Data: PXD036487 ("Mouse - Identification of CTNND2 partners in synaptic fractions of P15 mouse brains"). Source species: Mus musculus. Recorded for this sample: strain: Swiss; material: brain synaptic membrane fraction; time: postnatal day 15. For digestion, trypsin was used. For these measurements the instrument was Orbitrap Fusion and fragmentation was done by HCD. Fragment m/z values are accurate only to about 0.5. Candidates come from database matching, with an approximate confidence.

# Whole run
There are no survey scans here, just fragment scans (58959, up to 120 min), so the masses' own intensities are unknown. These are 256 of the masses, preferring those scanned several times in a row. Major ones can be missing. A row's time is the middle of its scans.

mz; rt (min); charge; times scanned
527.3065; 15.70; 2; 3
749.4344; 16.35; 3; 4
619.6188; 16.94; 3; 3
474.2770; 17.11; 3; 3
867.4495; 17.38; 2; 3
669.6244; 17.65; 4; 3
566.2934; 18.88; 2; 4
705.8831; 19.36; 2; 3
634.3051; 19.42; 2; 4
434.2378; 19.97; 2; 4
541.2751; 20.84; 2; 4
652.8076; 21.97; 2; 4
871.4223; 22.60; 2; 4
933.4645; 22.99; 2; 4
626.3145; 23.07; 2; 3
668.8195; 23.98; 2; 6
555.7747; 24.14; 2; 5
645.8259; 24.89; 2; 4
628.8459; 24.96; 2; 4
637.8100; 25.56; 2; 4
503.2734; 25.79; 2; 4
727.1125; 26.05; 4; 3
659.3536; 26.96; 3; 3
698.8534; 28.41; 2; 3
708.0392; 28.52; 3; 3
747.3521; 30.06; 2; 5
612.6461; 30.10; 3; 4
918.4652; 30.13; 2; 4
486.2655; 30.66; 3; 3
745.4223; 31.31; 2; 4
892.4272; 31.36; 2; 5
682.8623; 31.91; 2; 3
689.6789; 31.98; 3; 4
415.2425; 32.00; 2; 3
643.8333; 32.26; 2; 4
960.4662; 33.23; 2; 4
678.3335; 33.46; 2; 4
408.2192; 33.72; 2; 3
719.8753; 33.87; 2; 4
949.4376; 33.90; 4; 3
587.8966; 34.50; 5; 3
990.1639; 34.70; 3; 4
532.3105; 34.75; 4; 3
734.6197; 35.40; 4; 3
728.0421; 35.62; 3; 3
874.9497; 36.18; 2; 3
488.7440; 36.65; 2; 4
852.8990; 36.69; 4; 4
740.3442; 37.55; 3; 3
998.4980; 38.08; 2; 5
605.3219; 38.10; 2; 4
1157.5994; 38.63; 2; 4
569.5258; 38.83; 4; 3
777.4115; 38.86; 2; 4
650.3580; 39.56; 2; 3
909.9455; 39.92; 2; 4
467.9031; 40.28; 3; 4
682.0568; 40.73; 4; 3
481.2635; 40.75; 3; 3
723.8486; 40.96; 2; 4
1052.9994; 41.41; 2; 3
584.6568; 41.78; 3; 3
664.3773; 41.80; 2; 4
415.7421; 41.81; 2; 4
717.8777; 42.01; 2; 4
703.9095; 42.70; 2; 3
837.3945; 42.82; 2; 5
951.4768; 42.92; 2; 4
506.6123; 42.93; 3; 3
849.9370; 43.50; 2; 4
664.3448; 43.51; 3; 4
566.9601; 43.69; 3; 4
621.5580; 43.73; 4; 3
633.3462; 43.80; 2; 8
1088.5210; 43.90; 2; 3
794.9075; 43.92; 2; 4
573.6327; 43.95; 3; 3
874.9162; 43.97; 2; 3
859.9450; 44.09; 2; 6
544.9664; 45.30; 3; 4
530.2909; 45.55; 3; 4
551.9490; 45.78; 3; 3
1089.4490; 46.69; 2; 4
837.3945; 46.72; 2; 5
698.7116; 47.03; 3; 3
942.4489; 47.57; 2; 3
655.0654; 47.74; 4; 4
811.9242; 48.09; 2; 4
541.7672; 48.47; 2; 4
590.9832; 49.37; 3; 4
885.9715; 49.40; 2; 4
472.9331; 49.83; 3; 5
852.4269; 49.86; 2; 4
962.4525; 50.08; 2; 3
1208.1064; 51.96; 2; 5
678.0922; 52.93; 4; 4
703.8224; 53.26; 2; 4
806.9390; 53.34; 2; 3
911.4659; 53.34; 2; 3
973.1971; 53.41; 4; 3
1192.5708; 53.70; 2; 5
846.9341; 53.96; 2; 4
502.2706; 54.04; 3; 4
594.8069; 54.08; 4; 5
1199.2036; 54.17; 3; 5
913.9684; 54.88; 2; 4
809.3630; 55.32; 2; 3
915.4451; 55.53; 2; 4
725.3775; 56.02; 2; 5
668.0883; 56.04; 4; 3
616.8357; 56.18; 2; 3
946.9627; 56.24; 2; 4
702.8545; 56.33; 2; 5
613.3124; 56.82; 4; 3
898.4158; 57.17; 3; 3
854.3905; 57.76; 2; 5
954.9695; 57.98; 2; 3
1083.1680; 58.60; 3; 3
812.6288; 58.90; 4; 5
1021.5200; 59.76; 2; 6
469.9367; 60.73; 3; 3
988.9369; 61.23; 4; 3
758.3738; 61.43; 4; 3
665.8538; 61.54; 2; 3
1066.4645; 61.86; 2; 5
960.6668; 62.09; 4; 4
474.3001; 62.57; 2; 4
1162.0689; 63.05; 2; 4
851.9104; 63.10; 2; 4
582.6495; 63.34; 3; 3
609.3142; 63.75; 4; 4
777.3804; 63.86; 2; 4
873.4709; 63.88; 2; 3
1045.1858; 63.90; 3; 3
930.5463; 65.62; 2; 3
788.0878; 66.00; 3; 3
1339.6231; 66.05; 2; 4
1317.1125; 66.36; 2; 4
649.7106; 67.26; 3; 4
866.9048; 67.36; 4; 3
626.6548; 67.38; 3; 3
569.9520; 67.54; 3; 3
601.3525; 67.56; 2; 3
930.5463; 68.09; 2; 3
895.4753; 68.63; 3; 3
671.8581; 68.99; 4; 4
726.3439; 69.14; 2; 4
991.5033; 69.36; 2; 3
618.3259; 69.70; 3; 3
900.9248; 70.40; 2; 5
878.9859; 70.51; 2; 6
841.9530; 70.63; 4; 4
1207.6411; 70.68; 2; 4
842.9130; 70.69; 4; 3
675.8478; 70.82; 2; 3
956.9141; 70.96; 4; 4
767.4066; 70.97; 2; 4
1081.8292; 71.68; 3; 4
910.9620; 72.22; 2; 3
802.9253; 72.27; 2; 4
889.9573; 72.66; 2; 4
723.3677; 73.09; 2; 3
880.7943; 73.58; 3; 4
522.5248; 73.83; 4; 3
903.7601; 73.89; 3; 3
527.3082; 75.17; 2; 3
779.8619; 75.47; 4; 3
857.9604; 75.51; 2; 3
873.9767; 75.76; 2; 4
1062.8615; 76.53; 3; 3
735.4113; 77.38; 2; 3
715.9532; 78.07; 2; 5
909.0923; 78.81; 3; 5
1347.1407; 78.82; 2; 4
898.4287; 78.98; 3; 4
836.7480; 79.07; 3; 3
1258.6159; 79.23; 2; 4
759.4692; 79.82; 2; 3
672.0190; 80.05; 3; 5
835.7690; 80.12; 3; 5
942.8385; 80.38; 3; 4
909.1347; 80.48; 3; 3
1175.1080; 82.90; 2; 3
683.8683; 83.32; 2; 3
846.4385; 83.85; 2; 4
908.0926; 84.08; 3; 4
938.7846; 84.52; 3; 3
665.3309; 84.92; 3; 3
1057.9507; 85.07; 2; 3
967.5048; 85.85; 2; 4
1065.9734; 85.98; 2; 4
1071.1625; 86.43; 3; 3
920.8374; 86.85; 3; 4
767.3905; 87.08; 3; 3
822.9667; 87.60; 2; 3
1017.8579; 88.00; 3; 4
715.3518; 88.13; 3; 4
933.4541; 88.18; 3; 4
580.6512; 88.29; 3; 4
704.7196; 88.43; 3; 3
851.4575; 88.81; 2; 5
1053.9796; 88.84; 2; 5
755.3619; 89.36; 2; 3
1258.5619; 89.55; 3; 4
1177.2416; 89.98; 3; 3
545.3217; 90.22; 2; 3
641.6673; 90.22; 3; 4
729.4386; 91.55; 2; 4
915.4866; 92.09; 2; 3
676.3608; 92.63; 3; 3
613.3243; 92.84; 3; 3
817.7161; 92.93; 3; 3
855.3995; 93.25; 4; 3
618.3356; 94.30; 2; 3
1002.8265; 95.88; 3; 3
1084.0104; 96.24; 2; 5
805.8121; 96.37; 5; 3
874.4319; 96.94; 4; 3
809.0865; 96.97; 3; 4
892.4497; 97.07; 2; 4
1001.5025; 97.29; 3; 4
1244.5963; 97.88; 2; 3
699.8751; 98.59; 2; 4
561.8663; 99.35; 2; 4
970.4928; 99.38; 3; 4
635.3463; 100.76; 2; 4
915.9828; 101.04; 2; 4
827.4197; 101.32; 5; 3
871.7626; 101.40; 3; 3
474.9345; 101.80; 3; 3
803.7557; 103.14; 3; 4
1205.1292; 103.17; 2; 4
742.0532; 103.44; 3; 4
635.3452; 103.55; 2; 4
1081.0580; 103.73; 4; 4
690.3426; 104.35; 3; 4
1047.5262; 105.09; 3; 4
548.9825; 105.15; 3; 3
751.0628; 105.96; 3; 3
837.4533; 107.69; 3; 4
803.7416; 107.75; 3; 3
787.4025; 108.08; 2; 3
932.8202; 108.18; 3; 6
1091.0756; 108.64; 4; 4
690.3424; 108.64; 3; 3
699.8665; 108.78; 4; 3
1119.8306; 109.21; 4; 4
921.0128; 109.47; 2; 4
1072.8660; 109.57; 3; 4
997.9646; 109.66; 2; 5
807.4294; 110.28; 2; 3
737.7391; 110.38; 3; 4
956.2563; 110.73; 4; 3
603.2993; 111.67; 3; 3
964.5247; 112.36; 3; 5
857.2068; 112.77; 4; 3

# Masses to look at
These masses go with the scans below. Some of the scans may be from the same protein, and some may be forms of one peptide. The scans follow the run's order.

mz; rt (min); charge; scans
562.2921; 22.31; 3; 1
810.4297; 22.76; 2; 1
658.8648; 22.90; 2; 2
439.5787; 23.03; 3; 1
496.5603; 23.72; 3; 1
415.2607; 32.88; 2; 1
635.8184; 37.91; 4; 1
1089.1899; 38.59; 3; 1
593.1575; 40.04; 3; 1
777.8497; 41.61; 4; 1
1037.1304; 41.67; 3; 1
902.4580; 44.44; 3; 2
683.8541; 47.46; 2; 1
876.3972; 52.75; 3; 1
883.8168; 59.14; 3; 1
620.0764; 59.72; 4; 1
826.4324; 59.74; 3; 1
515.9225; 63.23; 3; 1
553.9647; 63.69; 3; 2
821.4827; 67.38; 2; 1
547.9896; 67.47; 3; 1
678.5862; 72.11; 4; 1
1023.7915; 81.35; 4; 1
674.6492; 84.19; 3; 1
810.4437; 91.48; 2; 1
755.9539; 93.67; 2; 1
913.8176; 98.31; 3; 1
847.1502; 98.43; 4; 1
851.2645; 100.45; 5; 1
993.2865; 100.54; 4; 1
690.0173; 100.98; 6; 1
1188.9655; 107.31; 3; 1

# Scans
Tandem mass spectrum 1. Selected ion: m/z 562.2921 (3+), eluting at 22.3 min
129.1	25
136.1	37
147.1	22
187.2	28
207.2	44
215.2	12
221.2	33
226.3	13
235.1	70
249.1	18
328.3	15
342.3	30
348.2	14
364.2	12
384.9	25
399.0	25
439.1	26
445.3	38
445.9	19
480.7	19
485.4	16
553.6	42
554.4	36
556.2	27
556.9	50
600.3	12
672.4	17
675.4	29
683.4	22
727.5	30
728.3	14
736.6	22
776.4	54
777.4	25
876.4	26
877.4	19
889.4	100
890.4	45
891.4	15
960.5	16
Assignments:
147.1 → y1
889.4 → y8
445.3 → y8(2+)
683.4 → b5
342.3 → b5(2+)
129.1 → y1-H2O
215.2 → a2
890.4 → y8 13C
Suggested sequence: ELRHFISGDEPKEK [favoured]

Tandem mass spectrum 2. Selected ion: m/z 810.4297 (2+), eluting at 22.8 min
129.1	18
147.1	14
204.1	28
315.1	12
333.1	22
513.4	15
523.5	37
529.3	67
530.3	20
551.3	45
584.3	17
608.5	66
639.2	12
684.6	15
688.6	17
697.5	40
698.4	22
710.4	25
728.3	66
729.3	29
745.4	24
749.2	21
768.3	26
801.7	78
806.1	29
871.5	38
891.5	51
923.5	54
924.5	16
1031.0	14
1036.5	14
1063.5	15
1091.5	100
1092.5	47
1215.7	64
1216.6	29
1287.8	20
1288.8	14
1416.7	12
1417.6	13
Assignments:
147.1 → y1
204.1 → y2
333.1 → y3
529.3 → y5
697.5 → y7
1036.5 → y10
710.4 → y14(2+)
513.4 → b5
584.3 → b6
923.5 → b9
1091.5 → b11
1287.8 → b13
1416.7 → b14
129.1 → y1-H2O
315.1 → y3-H2O
1063.5 → a11
801.7 → prec-H2O(2+)
530.3 → y5 13C
698.4 → y7 13C
924.5 → b9 13C
1092.5 → b11 13C
1288.8 → b13 13C
1417.6 → b14 13C
Suggested sequence: AEGVRAPNQPAPVEGK [secure]

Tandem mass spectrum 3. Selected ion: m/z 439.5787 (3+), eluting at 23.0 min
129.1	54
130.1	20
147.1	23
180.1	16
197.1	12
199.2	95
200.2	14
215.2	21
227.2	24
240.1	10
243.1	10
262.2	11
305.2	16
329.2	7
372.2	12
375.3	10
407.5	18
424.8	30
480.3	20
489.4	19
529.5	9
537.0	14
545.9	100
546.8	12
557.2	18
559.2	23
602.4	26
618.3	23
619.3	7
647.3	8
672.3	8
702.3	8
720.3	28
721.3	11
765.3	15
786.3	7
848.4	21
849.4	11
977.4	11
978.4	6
Assignments:
147.1 → y1
305.2 → y3
557.2 → y5
720.3 → y6
848.4 → y7
424.8 → y7(2+)
977.4 → y8
489.4 → y8(2+)
545.9 → y9(2+)
602.4 → y10(2+)
227.2 → b2
129.1 → y1-H2O
702.3 → y6-H2O
480.3 → y8-H2O(2+)
537.0 → y9-H2O(2+)
199.2 → a2
372.2 → b6-NH3(2+) or b6-H2O(2+)
721.3 → y6 13C
849.4 → y7 13C
978.4 → y8 13C
Suggested sequence: LILEKYHDGTK [secure]

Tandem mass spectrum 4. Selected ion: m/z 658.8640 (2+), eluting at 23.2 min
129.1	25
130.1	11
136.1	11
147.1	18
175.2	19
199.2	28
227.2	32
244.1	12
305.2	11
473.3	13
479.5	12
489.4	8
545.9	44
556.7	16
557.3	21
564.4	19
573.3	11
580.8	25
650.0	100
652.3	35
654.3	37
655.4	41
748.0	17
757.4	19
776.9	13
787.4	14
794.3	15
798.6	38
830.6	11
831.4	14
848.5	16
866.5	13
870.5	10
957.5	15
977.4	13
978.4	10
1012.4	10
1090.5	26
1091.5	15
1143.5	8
The same neutral mass as scan 3, at another charge and at about the same time. Recurring here: scan 3's b2, y1, y3, y5, y7, y8, y8(2+) and y9(2+).
Assignments:
147.1 → y1
305.2 → y3
557.3 → y5
848.5 → y7
977.4 → y8
489.4 → y8(2+)
1090.5 → y9
545.9 → y9(2+)
227.2 → b2
129.1 → y1-H2O
831.4 → y7-NH3
199.2 → a2
650.0 → prec-H2O(2+)
136.1 → imm Y
978.4 → y8 13C
1091.5 → y9 13C
Suggested sequence: LILEKYHDGTK [secure]

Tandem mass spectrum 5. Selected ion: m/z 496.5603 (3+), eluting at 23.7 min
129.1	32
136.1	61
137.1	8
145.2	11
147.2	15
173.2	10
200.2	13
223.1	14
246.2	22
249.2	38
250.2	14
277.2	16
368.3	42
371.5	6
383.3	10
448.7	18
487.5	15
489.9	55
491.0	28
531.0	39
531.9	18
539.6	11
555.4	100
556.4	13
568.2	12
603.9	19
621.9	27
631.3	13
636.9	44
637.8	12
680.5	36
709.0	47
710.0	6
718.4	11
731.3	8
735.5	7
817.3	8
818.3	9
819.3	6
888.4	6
Assignments:
735.5 → y6
368.3 → y6(2+)
246.2 → y6(3+)
489.9 → y8(2+)
555.4 → y9(2+)
636.9 → y10(2+)
680.5 → y11(2+)
709.0 → y12(2+)
129.1 → b2
487.5 → b9(2+)
531.0 → b10(2+)
718.4 → y6-NH3
888.4 → a8
136.1 → imm Y
Suggested sequence: AGSYMQDYGSRPR [secure]

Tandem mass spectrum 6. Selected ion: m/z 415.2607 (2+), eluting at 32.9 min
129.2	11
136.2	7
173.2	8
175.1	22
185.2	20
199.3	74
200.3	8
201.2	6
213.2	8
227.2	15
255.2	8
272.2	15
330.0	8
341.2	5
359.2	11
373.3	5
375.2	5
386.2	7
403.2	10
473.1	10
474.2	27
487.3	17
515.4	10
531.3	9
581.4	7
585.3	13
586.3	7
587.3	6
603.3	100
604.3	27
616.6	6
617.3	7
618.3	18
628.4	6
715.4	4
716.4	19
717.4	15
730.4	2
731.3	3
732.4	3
Assignments:
175.1 → y1
373.3 → y3
474.2 → y4
603.3 → y5
716.4 → y6
359.2 → y6(2+)
227.2 → b2
585.3 → y5-H2O
199.3 → a2
604.3 → y5 13C
Suggested sequence: LIETVVR [probable]

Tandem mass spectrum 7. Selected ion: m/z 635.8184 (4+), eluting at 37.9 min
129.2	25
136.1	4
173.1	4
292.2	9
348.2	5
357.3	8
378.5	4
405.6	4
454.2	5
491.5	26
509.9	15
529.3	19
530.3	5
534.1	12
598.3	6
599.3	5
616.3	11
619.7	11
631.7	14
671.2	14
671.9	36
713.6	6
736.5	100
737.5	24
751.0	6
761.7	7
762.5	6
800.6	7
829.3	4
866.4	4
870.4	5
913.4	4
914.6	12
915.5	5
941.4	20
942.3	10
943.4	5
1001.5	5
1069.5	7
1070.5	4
Assignments:
509.9 → y9(2+)
736.5 → y14(2+)
491.5 → y14(3+)
800.6 → y15(2+)
534.1 → y15(3+)
914.6 → y17(2+)
529.3 → b4
616.3 → b5
713.6 → b6
357.3 → b6(2+)
941.4 → b8
1069.5 → b9
1001.5 → y9-NH3
598.3 → b5-H2O
129.2 → a1
631.7 → prec-H2O(4+)
530.3 → b4 13C
942.3 → b8 13C
1070.5 → b9 13C
Suggested sequence: REQDSPPMKPGALDAIREETGSR [probable]

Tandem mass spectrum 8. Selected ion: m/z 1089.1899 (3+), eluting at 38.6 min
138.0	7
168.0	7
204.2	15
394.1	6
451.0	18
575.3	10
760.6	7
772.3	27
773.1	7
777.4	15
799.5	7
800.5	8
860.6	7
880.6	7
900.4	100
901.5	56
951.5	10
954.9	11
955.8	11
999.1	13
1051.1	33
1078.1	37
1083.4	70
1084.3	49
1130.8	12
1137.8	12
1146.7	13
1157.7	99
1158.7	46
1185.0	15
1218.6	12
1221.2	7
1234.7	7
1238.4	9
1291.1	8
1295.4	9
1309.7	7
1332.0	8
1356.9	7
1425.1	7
Assignments: none
Suggested sequence: unidentified

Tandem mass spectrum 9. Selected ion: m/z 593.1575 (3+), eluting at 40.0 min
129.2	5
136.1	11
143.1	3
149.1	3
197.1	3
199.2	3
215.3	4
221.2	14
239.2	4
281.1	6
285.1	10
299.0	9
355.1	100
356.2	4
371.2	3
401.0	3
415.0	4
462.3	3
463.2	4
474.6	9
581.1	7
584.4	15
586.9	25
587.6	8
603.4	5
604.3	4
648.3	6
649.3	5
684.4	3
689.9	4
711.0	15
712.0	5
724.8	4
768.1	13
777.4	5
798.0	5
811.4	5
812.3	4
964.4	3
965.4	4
Assignments: none
Suggested sequence: unassigned

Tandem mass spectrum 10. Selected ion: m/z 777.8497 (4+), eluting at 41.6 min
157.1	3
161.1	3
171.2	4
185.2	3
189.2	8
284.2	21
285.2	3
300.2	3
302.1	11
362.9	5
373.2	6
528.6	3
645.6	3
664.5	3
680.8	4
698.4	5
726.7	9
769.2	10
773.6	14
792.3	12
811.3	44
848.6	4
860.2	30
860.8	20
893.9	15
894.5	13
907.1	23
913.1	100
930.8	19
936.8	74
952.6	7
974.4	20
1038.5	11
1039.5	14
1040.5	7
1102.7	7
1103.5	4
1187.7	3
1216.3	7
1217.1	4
Assignments:
362.9 → y5(2+)
848.6 → y13(2+)
952.6 → y15(2+)
1038.5 → y17(2+)
1102.7 → y18(2+)
1216.3 → y21(2+)
811.3 → y21(3+)
860.2 → y22(3+)
893.9 → y23(3+)
913.1 → y24(3+)
936.8 → y25(3+)
974.4 → y26(3+)
189.2 → b2
302.1 → b3
373.2 → b4
157.1 → y1-H2O
171.2 → b2-H2O
284.2 → b3-H2O
698.4 → b15-H2O(2+)
161.1 → a2
792.3 → b9 or y20(3+)
907.1 → y24-H2O(3+) or y24-NH3(3+)
773.6 → prec-H2O(4+)
Suggested sequence: STLAGTFGGLQGDHAHEMENSEDTYERR [secure]

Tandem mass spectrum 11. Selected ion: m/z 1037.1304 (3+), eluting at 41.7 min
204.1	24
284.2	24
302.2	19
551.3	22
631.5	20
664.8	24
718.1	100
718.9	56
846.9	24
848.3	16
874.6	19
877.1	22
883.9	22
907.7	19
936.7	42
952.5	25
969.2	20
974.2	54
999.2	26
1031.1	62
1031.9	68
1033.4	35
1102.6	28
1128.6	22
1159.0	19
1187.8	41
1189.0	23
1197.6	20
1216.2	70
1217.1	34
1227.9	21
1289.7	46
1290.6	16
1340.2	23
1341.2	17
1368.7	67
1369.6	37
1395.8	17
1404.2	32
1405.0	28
Assignments:
848.3 → y13(2+)
952.5 → y15(2+)
1102.6 → y18(2+)
1159.0 → y19(2+)
1187.8 → y20(2+)
1216.2 → y21(2+)
1289.7 → y22(2+)
1340.2 → y23(2+)
1368.7 → y24(2+)
1404.2 → y25(2+)
936.7 → y25(3+)
974.2 → y26(3+)
302.2 → b3
1033.4 → b11
284.2 → b3-H2O
883.9 → y14(2+) or b25(3+)
1031.1 → prec-H2O(3+)
Suggested sequence: STLAGTFGGLQGDHAHEMENSEDTYERR as its M+1 isotope [probable]

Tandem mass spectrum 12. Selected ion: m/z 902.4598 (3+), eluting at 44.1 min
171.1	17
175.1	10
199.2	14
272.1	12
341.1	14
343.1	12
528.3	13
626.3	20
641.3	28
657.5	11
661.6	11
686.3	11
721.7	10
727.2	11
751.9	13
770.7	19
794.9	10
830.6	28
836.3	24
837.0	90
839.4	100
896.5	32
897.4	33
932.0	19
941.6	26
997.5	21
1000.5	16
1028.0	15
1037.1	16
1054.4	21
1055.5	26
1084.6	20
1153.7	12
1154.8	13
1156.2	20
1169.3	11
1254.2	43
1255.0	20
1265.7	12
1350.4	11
Assignments:
175.1 → y1
272.1 → y2
528.3 → y4
657.5 → y5
997.5 → y9
1054.4 → y10
941.6 → y17(2+)
1254.2 → y23(2+)
199.2 → b2
626.3 → b6
1153.7 → b22(2+)
641.3 → y12-H2O(2+)
751.9 → b14-H2O(2+)
171.1 → a2
896.5 → prec-H2O(3+)
Suggested sequence: VVPKDSPTPQQQTNMGGGILEQQPR [probable]

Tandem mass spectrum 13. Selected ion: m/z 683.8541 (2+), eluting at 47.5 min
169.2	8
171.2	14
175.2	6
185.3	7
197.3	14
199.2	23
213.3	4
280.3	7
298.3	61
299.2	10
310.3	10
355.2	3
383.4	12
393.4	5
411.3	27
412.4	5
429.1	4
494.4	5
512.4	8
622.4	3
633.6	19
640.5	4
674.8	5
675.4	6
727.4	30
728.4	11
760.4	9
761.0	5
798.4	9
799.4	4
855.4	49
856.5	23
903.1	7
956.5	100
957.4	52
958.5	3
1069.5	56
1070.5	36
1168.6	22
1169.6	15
Assignments: none
Suggested sequence: no reliable match

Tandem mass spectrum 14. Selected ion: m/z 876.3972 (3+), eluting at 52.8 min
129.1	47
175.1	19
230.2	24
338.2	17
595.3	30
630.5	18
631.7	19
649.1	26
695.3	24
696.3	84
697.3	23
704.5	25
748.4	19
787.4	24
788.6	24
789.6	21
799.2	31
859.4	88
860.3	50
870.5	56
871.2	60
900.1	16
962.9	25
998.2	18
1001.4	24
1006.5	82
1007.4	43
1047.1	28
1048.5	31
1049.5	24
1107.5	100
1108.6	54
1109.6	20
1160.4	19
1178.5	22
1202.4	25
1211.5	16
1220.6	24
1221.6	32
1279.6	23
Assignments:
175.1 → y1
338.2 → y2
595.3 → y4
696.3 → y5
859.4 → y6
1006.5 → y7
1107.5 → y8
1220.6 → y9
1048.5 → y17(2+)
230.2 → b2
748.4 → b8
1178.5 → b12
1279.6 → b13
704.5 → b14(2+)
695.3 → b14-H2O(2+)
870.5 → prec-H2O(3+)
697.3 → y5 13C
860.3 → y6 13C
1007.4 → y7 13C
1108.6 → y8 13C
Suggested sequence: TKGTSGSEADDETQLTFYTEQYR [secure]

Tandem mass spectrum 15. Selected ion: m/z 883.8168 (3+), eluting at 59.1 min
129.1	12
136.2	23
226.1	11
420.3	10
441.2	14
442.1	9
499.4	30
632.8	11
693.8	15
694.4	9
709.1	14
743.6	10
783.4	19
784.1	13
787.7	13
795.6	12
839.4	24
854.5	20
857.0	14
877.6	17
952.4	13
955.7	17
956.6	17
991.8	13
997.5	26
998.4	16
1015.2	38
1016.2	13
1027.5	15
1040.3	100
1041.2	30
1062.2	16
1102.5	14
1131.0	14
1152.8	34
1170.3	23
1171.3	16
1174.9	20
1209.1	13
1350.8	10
Assignments: none
Suggested sequence: none found

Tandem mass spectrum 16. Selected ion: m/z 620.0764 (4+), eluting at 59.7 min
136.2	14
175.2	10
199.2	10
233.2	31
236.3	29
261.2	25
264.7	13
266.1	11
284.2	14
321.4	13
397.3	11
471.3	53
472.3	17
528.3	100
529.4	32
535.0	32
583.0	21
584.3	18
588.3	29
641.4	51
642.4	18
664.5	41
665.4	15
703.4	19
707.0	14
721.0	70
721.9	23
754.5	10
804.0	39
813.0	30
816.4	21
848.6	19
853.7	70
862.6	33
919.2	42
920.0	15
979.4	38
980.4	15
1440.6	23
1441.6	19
Assignments:
175.2 → y1
471.3 → y4
236.3 → y4(2+)
528.3 → y5
264.7 → y5(2+)
641.4 → y6
321.4 → y6(2+)
754.5 → y7
853.7 → y8
583.0 → b11(2+)
664.5 → b12(2+)
1440.6 → b13
721.0 → b13(2+)
813.0 → b15(2+)
862.6 → b16(2+)
919.2 → b17(2+)
804.0 → b15-H2O(2+)
136.2 → imm Y
472.3 → y4 13C
529.4 → y5 13C
642.4 → y6 13C
1441.6 → b13 13C
Suggested sequence: SASTEATHEIHYIPSVLLGPQAR [probable]

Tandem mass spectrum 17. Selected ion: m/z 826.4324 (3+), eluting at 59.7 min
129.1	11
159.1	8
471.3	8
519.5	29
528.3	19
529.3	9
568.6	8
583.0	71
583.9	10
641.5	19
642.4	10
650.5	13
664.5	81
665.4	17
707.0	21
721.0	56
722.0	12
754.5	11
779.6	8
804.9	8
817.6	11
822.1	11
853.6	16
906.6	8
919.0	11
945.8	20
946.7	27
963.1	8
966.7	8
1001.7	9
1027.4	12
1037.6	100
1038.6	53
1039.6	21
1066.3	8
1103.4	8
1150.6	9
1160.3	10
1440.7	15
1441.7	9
Same neutral mass as scan 16, in a different charge state and at about the same time. Shared peaks include scan 16's b13, b13(2+), b17(2+), y4, y5, y6, y7 and y8.
Assignments:
471.3 → y4
528.3 → y5
641.5 → y6
754.5 → y7
853.6 → y8
1037.6 → y10
519.5 → y10(2+)
1150.6 → y11
1001.7 → y18(2+)
1066.3 → y19(2+)
1160.3 → y21(2+)
159.1 → b2
1027.4 → b10
583.0 → b11(2+)
664.5 → b12(2+)
1440.7 → b13
721.0 → b13(2+)
919.0 → b17(2+)
906.6 → y16-H2O(2+)
529.3 → y5 13C
642.4 → y6 13C
1038.6 → y10 13C
1441.7 → b13 13C
Suggested sequence: SASTEATHEIHYIPSVLLGPQAR [secure]

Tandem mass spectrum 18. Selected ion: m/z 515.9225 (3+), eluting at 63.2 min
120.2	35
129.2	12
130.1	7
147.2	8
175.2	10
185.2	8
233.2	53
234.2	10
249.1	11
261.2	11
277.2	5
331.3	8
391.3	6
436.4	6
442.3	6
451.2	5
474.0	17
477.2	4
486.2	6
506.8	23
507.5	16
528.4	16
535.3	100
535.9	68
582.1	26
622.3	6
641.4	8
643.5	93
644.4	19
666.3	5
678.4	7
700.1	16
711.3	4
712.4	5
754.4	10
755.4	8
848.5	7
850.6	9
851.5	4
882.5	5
Assignments:
175.2 → y1
331.3 → y2
451.2 → y6(2+)
535.3 → y8(2+)
643.5 → y10(2+)
700.1 → y11(2+)
261.2 → b2
477.2 → b4
233.2 → a2
120.2 → imm F
Suggested sequence: FITDPAYFMERR [secure]

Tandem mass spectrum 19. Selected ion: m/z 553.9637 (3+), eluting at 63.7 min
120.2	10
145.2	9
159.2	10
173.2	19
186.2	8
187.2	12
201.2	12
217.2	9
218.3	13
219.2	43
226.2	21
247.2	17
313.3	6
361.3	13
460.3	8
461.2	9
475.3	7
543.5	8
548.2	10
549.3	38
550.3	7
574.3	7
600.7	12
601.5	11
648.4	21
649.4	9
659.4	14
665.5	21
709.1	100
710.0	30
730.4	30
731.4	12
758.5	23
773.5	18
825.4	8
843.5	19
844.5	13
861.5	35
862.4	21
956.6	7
Assignments:
218.3 → y2
475.3 → y4
659.4 → y6
730.4 → y7
843.5 → y8
956.6 → y9
543.5 → y10(2+)
600.7 → y11(2+)
665.5 → y12(2+)
709.1 → y13(2+)
758.5 → y14(2+)
145.2 → b2
460.3 → b5
201.2 → y2-NH3
825.4 → y8-H2O
226.2 → b3-H2O
313.3 → b4-H2O
648.4 → b13-H2O(2+)
548.2 → prec-H2O(3+)
731.4 → y7 13C
Suggested sequence: GSVSEDELIAAIKEAK [secure]

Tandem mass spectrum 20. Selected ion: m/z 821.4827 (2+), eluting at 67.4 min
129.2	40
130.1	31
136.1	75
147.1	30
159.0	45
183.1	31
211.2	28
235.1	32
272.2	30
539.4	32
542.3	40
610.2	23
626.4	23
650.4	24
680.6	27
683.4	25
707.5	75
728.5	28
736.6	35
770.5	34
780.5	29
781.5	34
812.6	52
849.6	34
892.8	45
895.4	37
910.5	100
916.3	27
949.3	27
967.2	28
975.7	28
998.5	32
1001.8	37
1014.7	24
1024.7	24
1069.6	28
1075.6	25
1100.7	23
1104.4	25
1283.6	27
Assignments:
147.1 → y1
1014.7 → y10
707.5 → y13(2+)
129.2 → y1-H2O
211.2 → b2-H2O
610.2 → b5-H2O
1024.7 → b9-H2O
812.6 → prec-H2O(2+)
Suggested sequence: VEERNTISLLVAGLK [uncertain]

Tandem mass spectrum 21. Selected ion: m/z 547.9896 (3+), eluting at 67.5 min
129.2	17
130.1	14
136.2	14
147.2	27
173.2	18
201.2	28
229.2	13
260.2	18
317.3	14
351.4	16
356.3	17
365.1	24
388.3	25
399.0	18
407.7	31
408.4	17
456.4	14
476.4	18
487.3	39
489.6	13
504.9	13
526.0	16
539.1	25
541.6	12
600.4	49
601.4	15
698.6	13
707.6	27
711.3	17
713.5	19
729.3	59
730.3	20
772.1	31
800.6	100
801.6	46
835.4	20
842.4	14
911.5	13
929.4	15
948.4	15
Assignments:
147.2 → y1
260.2 → y2
317.3 → y3
388.3 → y4
487.3 → y5
600.4 → y6
713.5 → y7
800.6 → y8
707.6 → y13(2+)
772.1 → y14(2+)
229.2 → b2
729.3 → b6
365.1 → b6(2+)
842.4 → b7
929.4 → b8
129.2 → y1-H2O
698.6 → y13-H2O(2+)
711.3 → b6-H2O
911.5 → b8-H2O
456.4 → b8-H2O(2+)
201.2 → a2
601.4 → y6 13C
730.3 → b6 13C
801.6 → y8 13C
Suggested sequence: VEERNTISLLVAGLK [secure]

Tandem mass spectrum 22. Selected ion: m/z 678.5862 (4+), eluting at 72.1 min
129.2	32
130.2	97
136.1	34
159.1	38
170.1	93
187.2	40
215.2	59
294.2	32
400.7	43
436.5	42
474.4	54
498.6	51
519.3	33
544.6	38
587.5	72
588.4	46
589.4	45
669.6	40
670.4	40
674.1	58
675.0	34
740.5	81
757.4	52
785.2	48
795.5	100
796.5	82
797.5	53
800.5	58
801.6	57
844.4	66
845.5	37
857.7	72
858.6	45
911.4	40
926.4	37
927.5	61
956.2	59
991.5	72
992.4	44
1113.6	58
Assignments:
670.4 → y6
757.4 → y7
844.4 → y8
991.5 → y9
294.2 → b2
519.3 → b4
800.5 → b7
129.2 → a1 or y1-H2O
436.5 → b8(2+) or y4
674.1 → prec-H2O(4+)
845.5 → y8 13C
992.4 → y9 13C
Suggested sequence: RHPQPLAASFSSPGSSLFSSFSSAMK [probable]

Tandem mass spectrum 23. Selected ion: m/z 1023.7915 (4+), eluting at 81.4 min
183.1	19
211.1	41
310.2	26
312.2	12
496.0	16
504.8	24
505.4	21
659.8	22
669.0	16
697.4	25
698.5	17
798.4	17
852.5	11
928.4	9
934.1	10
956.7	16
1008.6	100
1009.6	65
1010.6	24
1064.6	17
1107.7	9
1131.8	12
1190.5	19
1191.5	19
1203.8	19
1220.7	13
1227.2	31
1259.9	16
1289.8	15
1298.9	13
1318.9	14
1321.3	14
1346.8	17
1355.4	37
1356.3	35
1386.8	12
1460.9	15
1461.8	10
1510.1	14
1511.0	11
Assignments: none
Suggested sequence: no reliable match

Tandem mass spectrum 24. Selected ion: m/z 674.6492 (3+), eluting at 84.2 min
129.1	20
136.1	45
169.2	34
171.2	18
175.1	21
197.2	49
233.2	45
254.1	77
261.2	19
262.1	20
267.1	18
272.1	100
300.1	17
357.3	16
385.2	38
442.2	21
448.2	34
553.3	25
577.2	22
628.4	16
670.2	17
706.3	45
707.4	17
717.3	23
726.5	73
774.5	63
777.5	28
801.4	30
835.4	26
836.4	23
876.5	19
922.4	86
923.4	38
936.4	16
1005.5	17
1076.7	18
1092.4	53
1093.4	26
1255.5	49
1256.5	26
Assignments:
175.1 → y1
262.1 → y2
448.2 → y4
577.2 → y5
706.3 → y6
835.4 → y7
922.4 → y8
1092.4 → y10
1255.5 → y11
628.4 → y11(2+)
726.5 → y13(2+)
272.1 → b3
385.2 → b4
442.2 → b5
717.3 → y13-H2O(2+)
254.1 → b3-H2O
553.3 → b6-H2O
136.1 → imm Y
707.4 → y6 13C
923.4 → y8 13C
1093.4 → y10 13C
1256.5 → y11 13C
Suggested sequence: (+42.01)-ATGLGEPVYGLSEEEGESR [secure]

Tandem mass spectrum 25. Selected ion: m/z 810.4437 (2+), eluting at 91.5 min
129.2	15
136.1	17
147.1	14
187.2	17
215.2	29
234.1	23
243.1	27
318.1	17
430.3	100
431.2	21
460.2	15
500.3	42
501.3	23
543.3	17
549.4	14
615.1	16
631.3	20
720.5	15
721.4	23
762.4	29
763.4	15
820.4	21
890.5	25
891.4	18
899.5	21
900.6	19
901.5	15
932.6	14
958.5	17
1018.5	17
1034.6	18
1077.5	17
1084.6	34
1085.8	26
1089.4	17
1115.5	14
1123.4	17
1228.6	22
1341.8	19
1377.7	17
Assignments:
147.1 → y1
234.1 → y2
430.3 → y4
543.3 → y5
899.5 → y8
1084.6 → y10
721.4 → b7
1077.5 → b10
129.2 → y1-H2O
318.1 → b3-H2O
431.2 → y4 13C
1085.8 → y10 13C
Suggested sequence: STFSLGQGLWLPVSK [secure]

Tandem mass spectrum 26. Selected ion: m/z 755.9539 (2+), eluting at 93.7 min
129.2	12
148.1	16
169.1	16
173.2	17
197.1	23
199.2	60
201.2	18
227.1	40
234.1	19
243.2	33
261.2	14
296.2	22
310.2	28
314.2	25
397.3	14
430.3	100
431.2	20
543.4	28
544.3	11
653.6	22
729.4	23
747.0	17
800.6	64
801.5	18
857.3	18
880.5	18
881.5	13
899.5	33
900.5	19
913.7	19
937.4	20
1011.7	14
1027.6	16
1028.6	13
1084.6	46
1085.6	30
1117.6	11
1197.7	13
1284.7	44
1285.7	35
Assignments:
234.1 → y2
430.3 → y4
543.4 → y5
729.4 → y6
899.5 → y8
1027.6 → y9
1084.6 → y10
1197.7 → y11
1284.7 → y12
227.1 → b2
314.2 → b3
129.2 → y1-H2O
296.2 → b3-H2O
199.2 → a2
747.0 → prec-H2O(2+)
431.2 → y4 13C
544.3 → y5 13C
900.5 → y8 13C
1028.6 → y9 13C
1085.6 → y10 13C
1285.7 → y12 13C
Suggested sequence: ILSLGQGLWLPVSK [secure]

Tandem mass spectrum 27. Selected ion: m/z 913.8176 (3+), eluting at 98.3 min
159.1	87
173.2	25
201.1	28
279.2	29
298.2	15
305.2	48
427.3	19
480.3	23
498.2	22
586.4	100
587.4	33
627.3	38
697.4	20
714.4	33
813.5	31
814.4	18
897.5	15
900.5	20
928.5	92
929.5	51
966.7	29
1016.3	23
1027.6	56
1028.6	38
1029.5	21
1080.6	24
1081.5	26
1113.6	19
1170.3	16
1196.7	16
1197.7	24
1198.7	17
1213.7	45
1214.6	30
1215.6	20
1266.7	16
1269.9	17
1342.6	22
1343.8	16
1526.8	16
Assignments:
305.2 → y3
586.4 → y6
714.4 → y7
813.5 → y8
928.5 → y9
1027.6 → y10
1213.7 → y11
1342.6 → y12
1269.9 → y24(2+)
201.1 → b2
298.2 → b3
498.2 → b5
627.3 → b6
1197.7 → b12
1526.8 → b15
697.4 → y7-NH3
1196.7 → y11-NH3
480.3 → b5-H2O
1080.6 → b11-H2O
1266.7 → b13-H2O
897.5 → b17-H2O(2+)
173.2 → a2
159.1 → imm W
587.4 → y6 13C
814.4 → y8 13C
929.5 → y9 13C
1028.6 → y10 13C
1198.7 → b12 13C
1214.6 → y11 13C
1343.8 → y12 13C
Suggested sequence: LSPTVEPSSTVVSLEWVDVQPAIGTK [secure]

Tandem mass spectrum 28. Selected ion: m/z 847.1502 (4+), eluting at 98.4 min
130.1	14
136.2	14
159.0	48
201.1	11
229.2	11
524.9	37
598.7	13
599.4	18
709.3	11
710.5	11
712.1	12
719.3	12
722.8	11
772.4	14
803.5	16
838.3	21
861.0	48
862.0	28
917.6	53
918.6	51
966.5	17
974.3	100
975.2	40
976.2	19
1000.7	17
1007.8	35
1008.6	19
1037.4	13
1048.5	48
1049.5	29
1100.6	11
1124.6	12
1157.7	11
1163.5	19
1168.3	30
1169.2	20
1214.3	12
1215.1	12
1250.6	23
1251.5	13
Assignments:
709.3 → y6
838.3 → y7
1048.5 → y9
524.9 → y9(2+)
1163.5 → y10
1250.6 → y11
229.2 → b2
803.5 → b14(2+)
861.0 → b15(2+)
917.6 → b16(2+)
974.3 → b17(2+)
1168.3 → b20(2+)
130.1 → y1-NH3
772.4 → b6-NH3
966.5 → b8-NH3
1037.4 → b9-NH3
201.1 → a2
136.2 → imm Y
159.0 → imm W
1049.5 → y9 13C
1251.5 → y11 13C
Suggested sequence: LDRFKEPPAYGPMCDILWSDPLEDFGNEK as its M+3 isotope [probable]

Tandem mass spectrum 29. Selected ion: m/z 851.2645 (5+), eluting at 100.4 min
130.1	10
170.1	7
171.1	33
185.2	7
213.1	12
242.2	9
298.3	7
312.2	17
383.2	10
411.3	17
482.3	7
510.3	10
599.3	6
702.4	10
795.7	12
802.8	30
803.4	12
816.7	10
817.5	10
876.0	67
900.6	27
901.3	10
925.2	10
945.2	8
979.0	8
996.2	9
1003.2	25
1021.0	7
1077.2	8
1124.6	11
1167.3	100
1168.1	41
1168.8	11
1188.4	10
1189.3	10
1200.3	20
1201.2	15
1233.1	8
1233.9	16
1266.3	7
Assignments:
599.3 → y7
702.4 → y8
1124.6 → y12
795.7 → y16(2+)
945.2 → y18(2+)
1077.2 → y20(2+)
817.5 → y23(3+)
1167.3 → y32(3+)
1200.3 → y33(3+)
1233.1 → y34(3+)
1266.3 → y35(3+)
171.1 → b2
242.2 → b3
170.1 → b4(2+)
130.1 → y1-NH3
Suggested sequence: VAAPDVVVPTLDTVRHEALLYTWLAEHKPLVLCGPPGSGK as its M+3 isotope [probable]

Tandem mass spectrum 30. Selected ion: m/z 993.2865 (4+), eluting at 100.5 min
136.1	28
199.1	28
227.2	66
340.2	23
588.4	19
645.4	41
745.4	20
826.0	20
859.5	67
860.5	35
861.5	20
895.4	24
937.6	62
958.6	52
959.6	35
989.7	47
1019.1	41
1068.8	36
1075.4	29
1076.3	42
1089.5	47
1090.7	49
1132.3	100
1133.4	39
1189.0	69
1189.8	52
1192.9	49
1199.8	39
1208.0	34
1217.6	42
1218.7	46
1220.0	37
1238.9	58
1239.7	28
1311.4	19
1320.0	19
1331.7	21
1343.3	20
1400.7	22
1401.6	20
Assignments:
588.4 → y5
645.4 → y6
859.5 → y8
958.6 → y9
1089.5 → y10
1217.6 → y12
1331.7 → y13
227.2 → b2
340.2 → b3
1075.4 → b20(2+)
1132.3 → b21(2+)
1189.0 → b22(2+)
826.0 → b23(3+)
1320.0 → b24(2+)
937.6 → b26(3+)
1311.4 → b24-NH3(2+)
199.1 → a2
136.1 → imm Y
860.5 → y8 13C
959.6 → y9 13C
Suggested sequence: LLLPTPTIKQESKDGEENVGLIVYNGAMVDVGSLLQK as its M+1 isotope [uncertain]; alternatively LLLPTPTIKQESKDGEEN(+0.98)VGLIVYNGAMVDVGSLLQK [outside chance]; alternatively LLLPTPTIKQ(+0.98)ESKDGEENVGLIVYNGAMVDVGSLLQK [outside chance]; alternatively LLLPTPTIKQESKDGEENVGLIVYN(+0.98)GAMVDVGSLLQK [outside chance]

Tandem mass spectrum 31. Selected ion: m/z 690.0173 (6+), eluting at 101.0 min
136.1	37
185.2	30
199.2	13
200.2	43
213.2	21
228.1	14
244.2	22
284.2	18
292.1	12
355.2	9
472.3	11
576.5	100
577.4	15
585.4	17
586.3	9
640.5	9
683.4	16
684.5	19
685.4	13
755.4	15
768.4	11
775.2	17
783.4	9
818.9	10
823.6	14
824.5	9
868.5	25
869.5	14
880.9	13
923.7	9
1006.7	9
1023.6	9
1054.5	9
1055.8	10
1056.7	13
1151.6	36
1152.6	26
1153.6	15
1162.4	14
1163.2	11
Assignments:
244.2 → y2
472.3 → y4
585.4 → y5
684.5 → y6
783.4 → y7
213.2 → b2
1162.4 → b19(2+)
775.2 → b19(3+)
818.9 → b20(3+)
880.9 → b22(3+)
923.7 → b23(3+)
355.2 → y3-H2O
1056.7 → y9-H2O
185.2 → a2
284.2 → a3
683.4 → y11(2+) or b17(3+)
136.1 → imm Y
586.3 → y5 13C
Suggested sequence: VLVLDDTNHERERLDQLFEMADQYQYQVVLVEPK as its M+2 isotope [favoured]; alternatively VLVLDDTN(+0.98)HERERLDQLFEMADQYQYQVVLVEPK as its M+1 isotope [outside chance]

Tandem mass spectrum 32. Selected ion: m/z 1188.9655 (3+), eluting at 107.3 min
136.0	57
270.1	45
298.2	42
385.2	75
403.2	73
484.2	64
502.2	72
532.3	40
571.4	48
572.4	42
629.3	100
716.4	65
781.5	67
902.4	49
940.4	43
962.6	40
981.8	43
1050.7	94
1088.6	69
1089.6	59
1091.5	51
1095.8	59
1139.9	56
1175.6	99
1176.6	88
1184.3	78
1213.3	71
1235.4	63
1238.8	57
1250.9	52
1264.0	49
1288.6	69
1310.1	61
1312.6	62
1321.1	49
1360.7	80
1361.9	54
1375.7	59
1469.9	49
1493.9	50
Assignments:
532.3 → y4
629.3 → y5
716.4 → y6
902.4 → y7
1088.6 → y9
1175.6 → y10
1288.6 → y11
1375.7 → y12
270.1 → b2
571.4 → b5
781.5 → b7
1050.7 → b10
1360.7 → b13
981.8 → b18(2+)
1095.8 → b20(2+)
136.0 → imm Y
1089.6 → y9 13C
1176.6 → y10 13C
1361.9 → b13 13C
Suggested sequence: RITTVPLPTAPNVPIIDYEVSISGEWSPWQAK [probable]

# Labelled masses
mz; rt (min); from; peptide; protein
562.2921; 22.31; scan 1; ELRHFISGDEPKEK (uncertain); Cnp, if the peptide is right
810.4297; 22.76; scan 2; AEGVRAPNQPAPVEGK; Rtn1
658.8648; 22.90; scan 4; LILEKYHDGTK; Cnp
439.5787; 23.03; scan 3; LILEKYHDGTK; Cnp
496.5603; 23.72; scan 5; AGSYMQDYGSRPR; Hap1
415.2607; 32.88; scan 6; LIETVVR; Exoc6 (or a close relative)
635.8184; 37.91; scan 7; REQDSPPMKPGALDAIREETGSR; Rtn1
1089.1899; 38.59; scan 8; no label; -
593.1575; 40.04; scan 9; no label; -
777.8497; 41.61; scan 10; STLAGTFGGLQGDHAHEMENSEDTYERR; Rem2
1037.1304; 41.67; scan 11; STLAGTFGGLQGDHAHEMENSEDTYERR as its M+1 isotope; Rem2
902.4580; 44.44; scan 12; VVPKDSPTPQQQTNMGGGILEQQPR; Hap1
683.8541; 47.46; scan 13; no label; -
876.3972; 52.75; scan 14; TKGTSGSEADDETQLTFYTEQYR; Astn2
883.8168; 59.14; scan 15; no label; -
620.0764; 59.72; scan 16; SASTEATHEIHYIPSVLLGPQAR; Astn2
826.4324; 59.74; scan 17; SASTEATHEIHYIPSVLLGPQAR; Astn2
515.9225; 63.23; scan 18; FITDPAYFMERR; Hap1
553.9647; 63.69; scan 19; GSVSEDELIAAIKEAK; Rtn1
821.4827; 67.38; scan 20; VEERNTISLLVAGLK (uncertain); Dync1h1, if the peptide is right
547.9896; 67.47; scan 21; VEERNTISLLVAGLK; Dync1h1
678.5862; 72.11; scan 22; RHPQPLAASFSSPGSSLFSSFSSAMK; a variant or close relative of Syn3
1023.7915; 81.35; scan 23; no label; -
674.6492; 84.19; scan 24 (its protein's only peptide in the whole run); (+42.01)-ATGLGEPVYGLSEEEGESR; Nedd4l (rests on one peptide)
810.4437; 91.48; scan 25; STFSLGQGLWLPVSK; Astn2
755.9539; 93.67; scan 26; ILSLGQGLWLPVSK; a variant or close relative of Astn2
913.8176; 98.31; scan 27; LSPTVEPSSTVVSLEWVDVQPAIGTK; Astn2
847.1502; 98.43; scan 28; LDRFKEPPAYGPMCDILWSDPLEDFGNEK as its M+3 isotope; Ppp3ca
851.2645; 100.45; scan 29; VAAPDVVVPTLDTVRHEALLYTWLAEHKPLVLCGPPGSGK as its M+3 isotope; Dync1h1
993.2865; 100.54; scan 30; LLLPTPTIKQESKDGEENVGLIVYNGAMVDVGSLLQK as its M+1 isotope (only a guess); Ccar1, if the peptide is right
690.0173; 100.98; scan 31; VLVLDDTNHERERLDQLFEMADQYQYQVVLVEPK as its M+2 isotope (uncertain); Cnp
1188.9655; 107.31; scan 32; RITTVPLPTAPNVPIIDYEVSISGEWSPWQAK; Dync1h1

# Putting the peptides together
- Scans 2, 7 and 19: 3 peptides of Reticulon-1 (Rtn1, Q8K0T0). These scans cover residues 233-248, 349-364 and 483-505 of its 780 residues.
- Scans 3, 4 and 31: 2 peptides of 2',3'-cyclic-nucleotide 3'-phosphodiesterase (Cnp, P16330). These scans cover residues 69-79 and 117-150 of its 420 residues. Scan 1 may belong here too.
- Scans 5, 12 and 18: 3 peptides of Huntingtin-associated protein 1 (Hap1, O35668). These scans cover residues 378-390, 440-451 and 574-598 of its 628 residues.
- Scans 14, 16, 17, 25, 26 and 27: 5 peptides of Astrotactin-2 (Astn2, Q80Z10) or of its close relatives.
- Scans 21, 29 and 32: 3 peptides of Cytoplasmic dynein 1 heavy chain 1 (Dync1h1, Q9JHU4). These scans cover residues 793-807, 2518-2549 and 2560-2599 of its 4644 residues. Scan 20 may belong here too.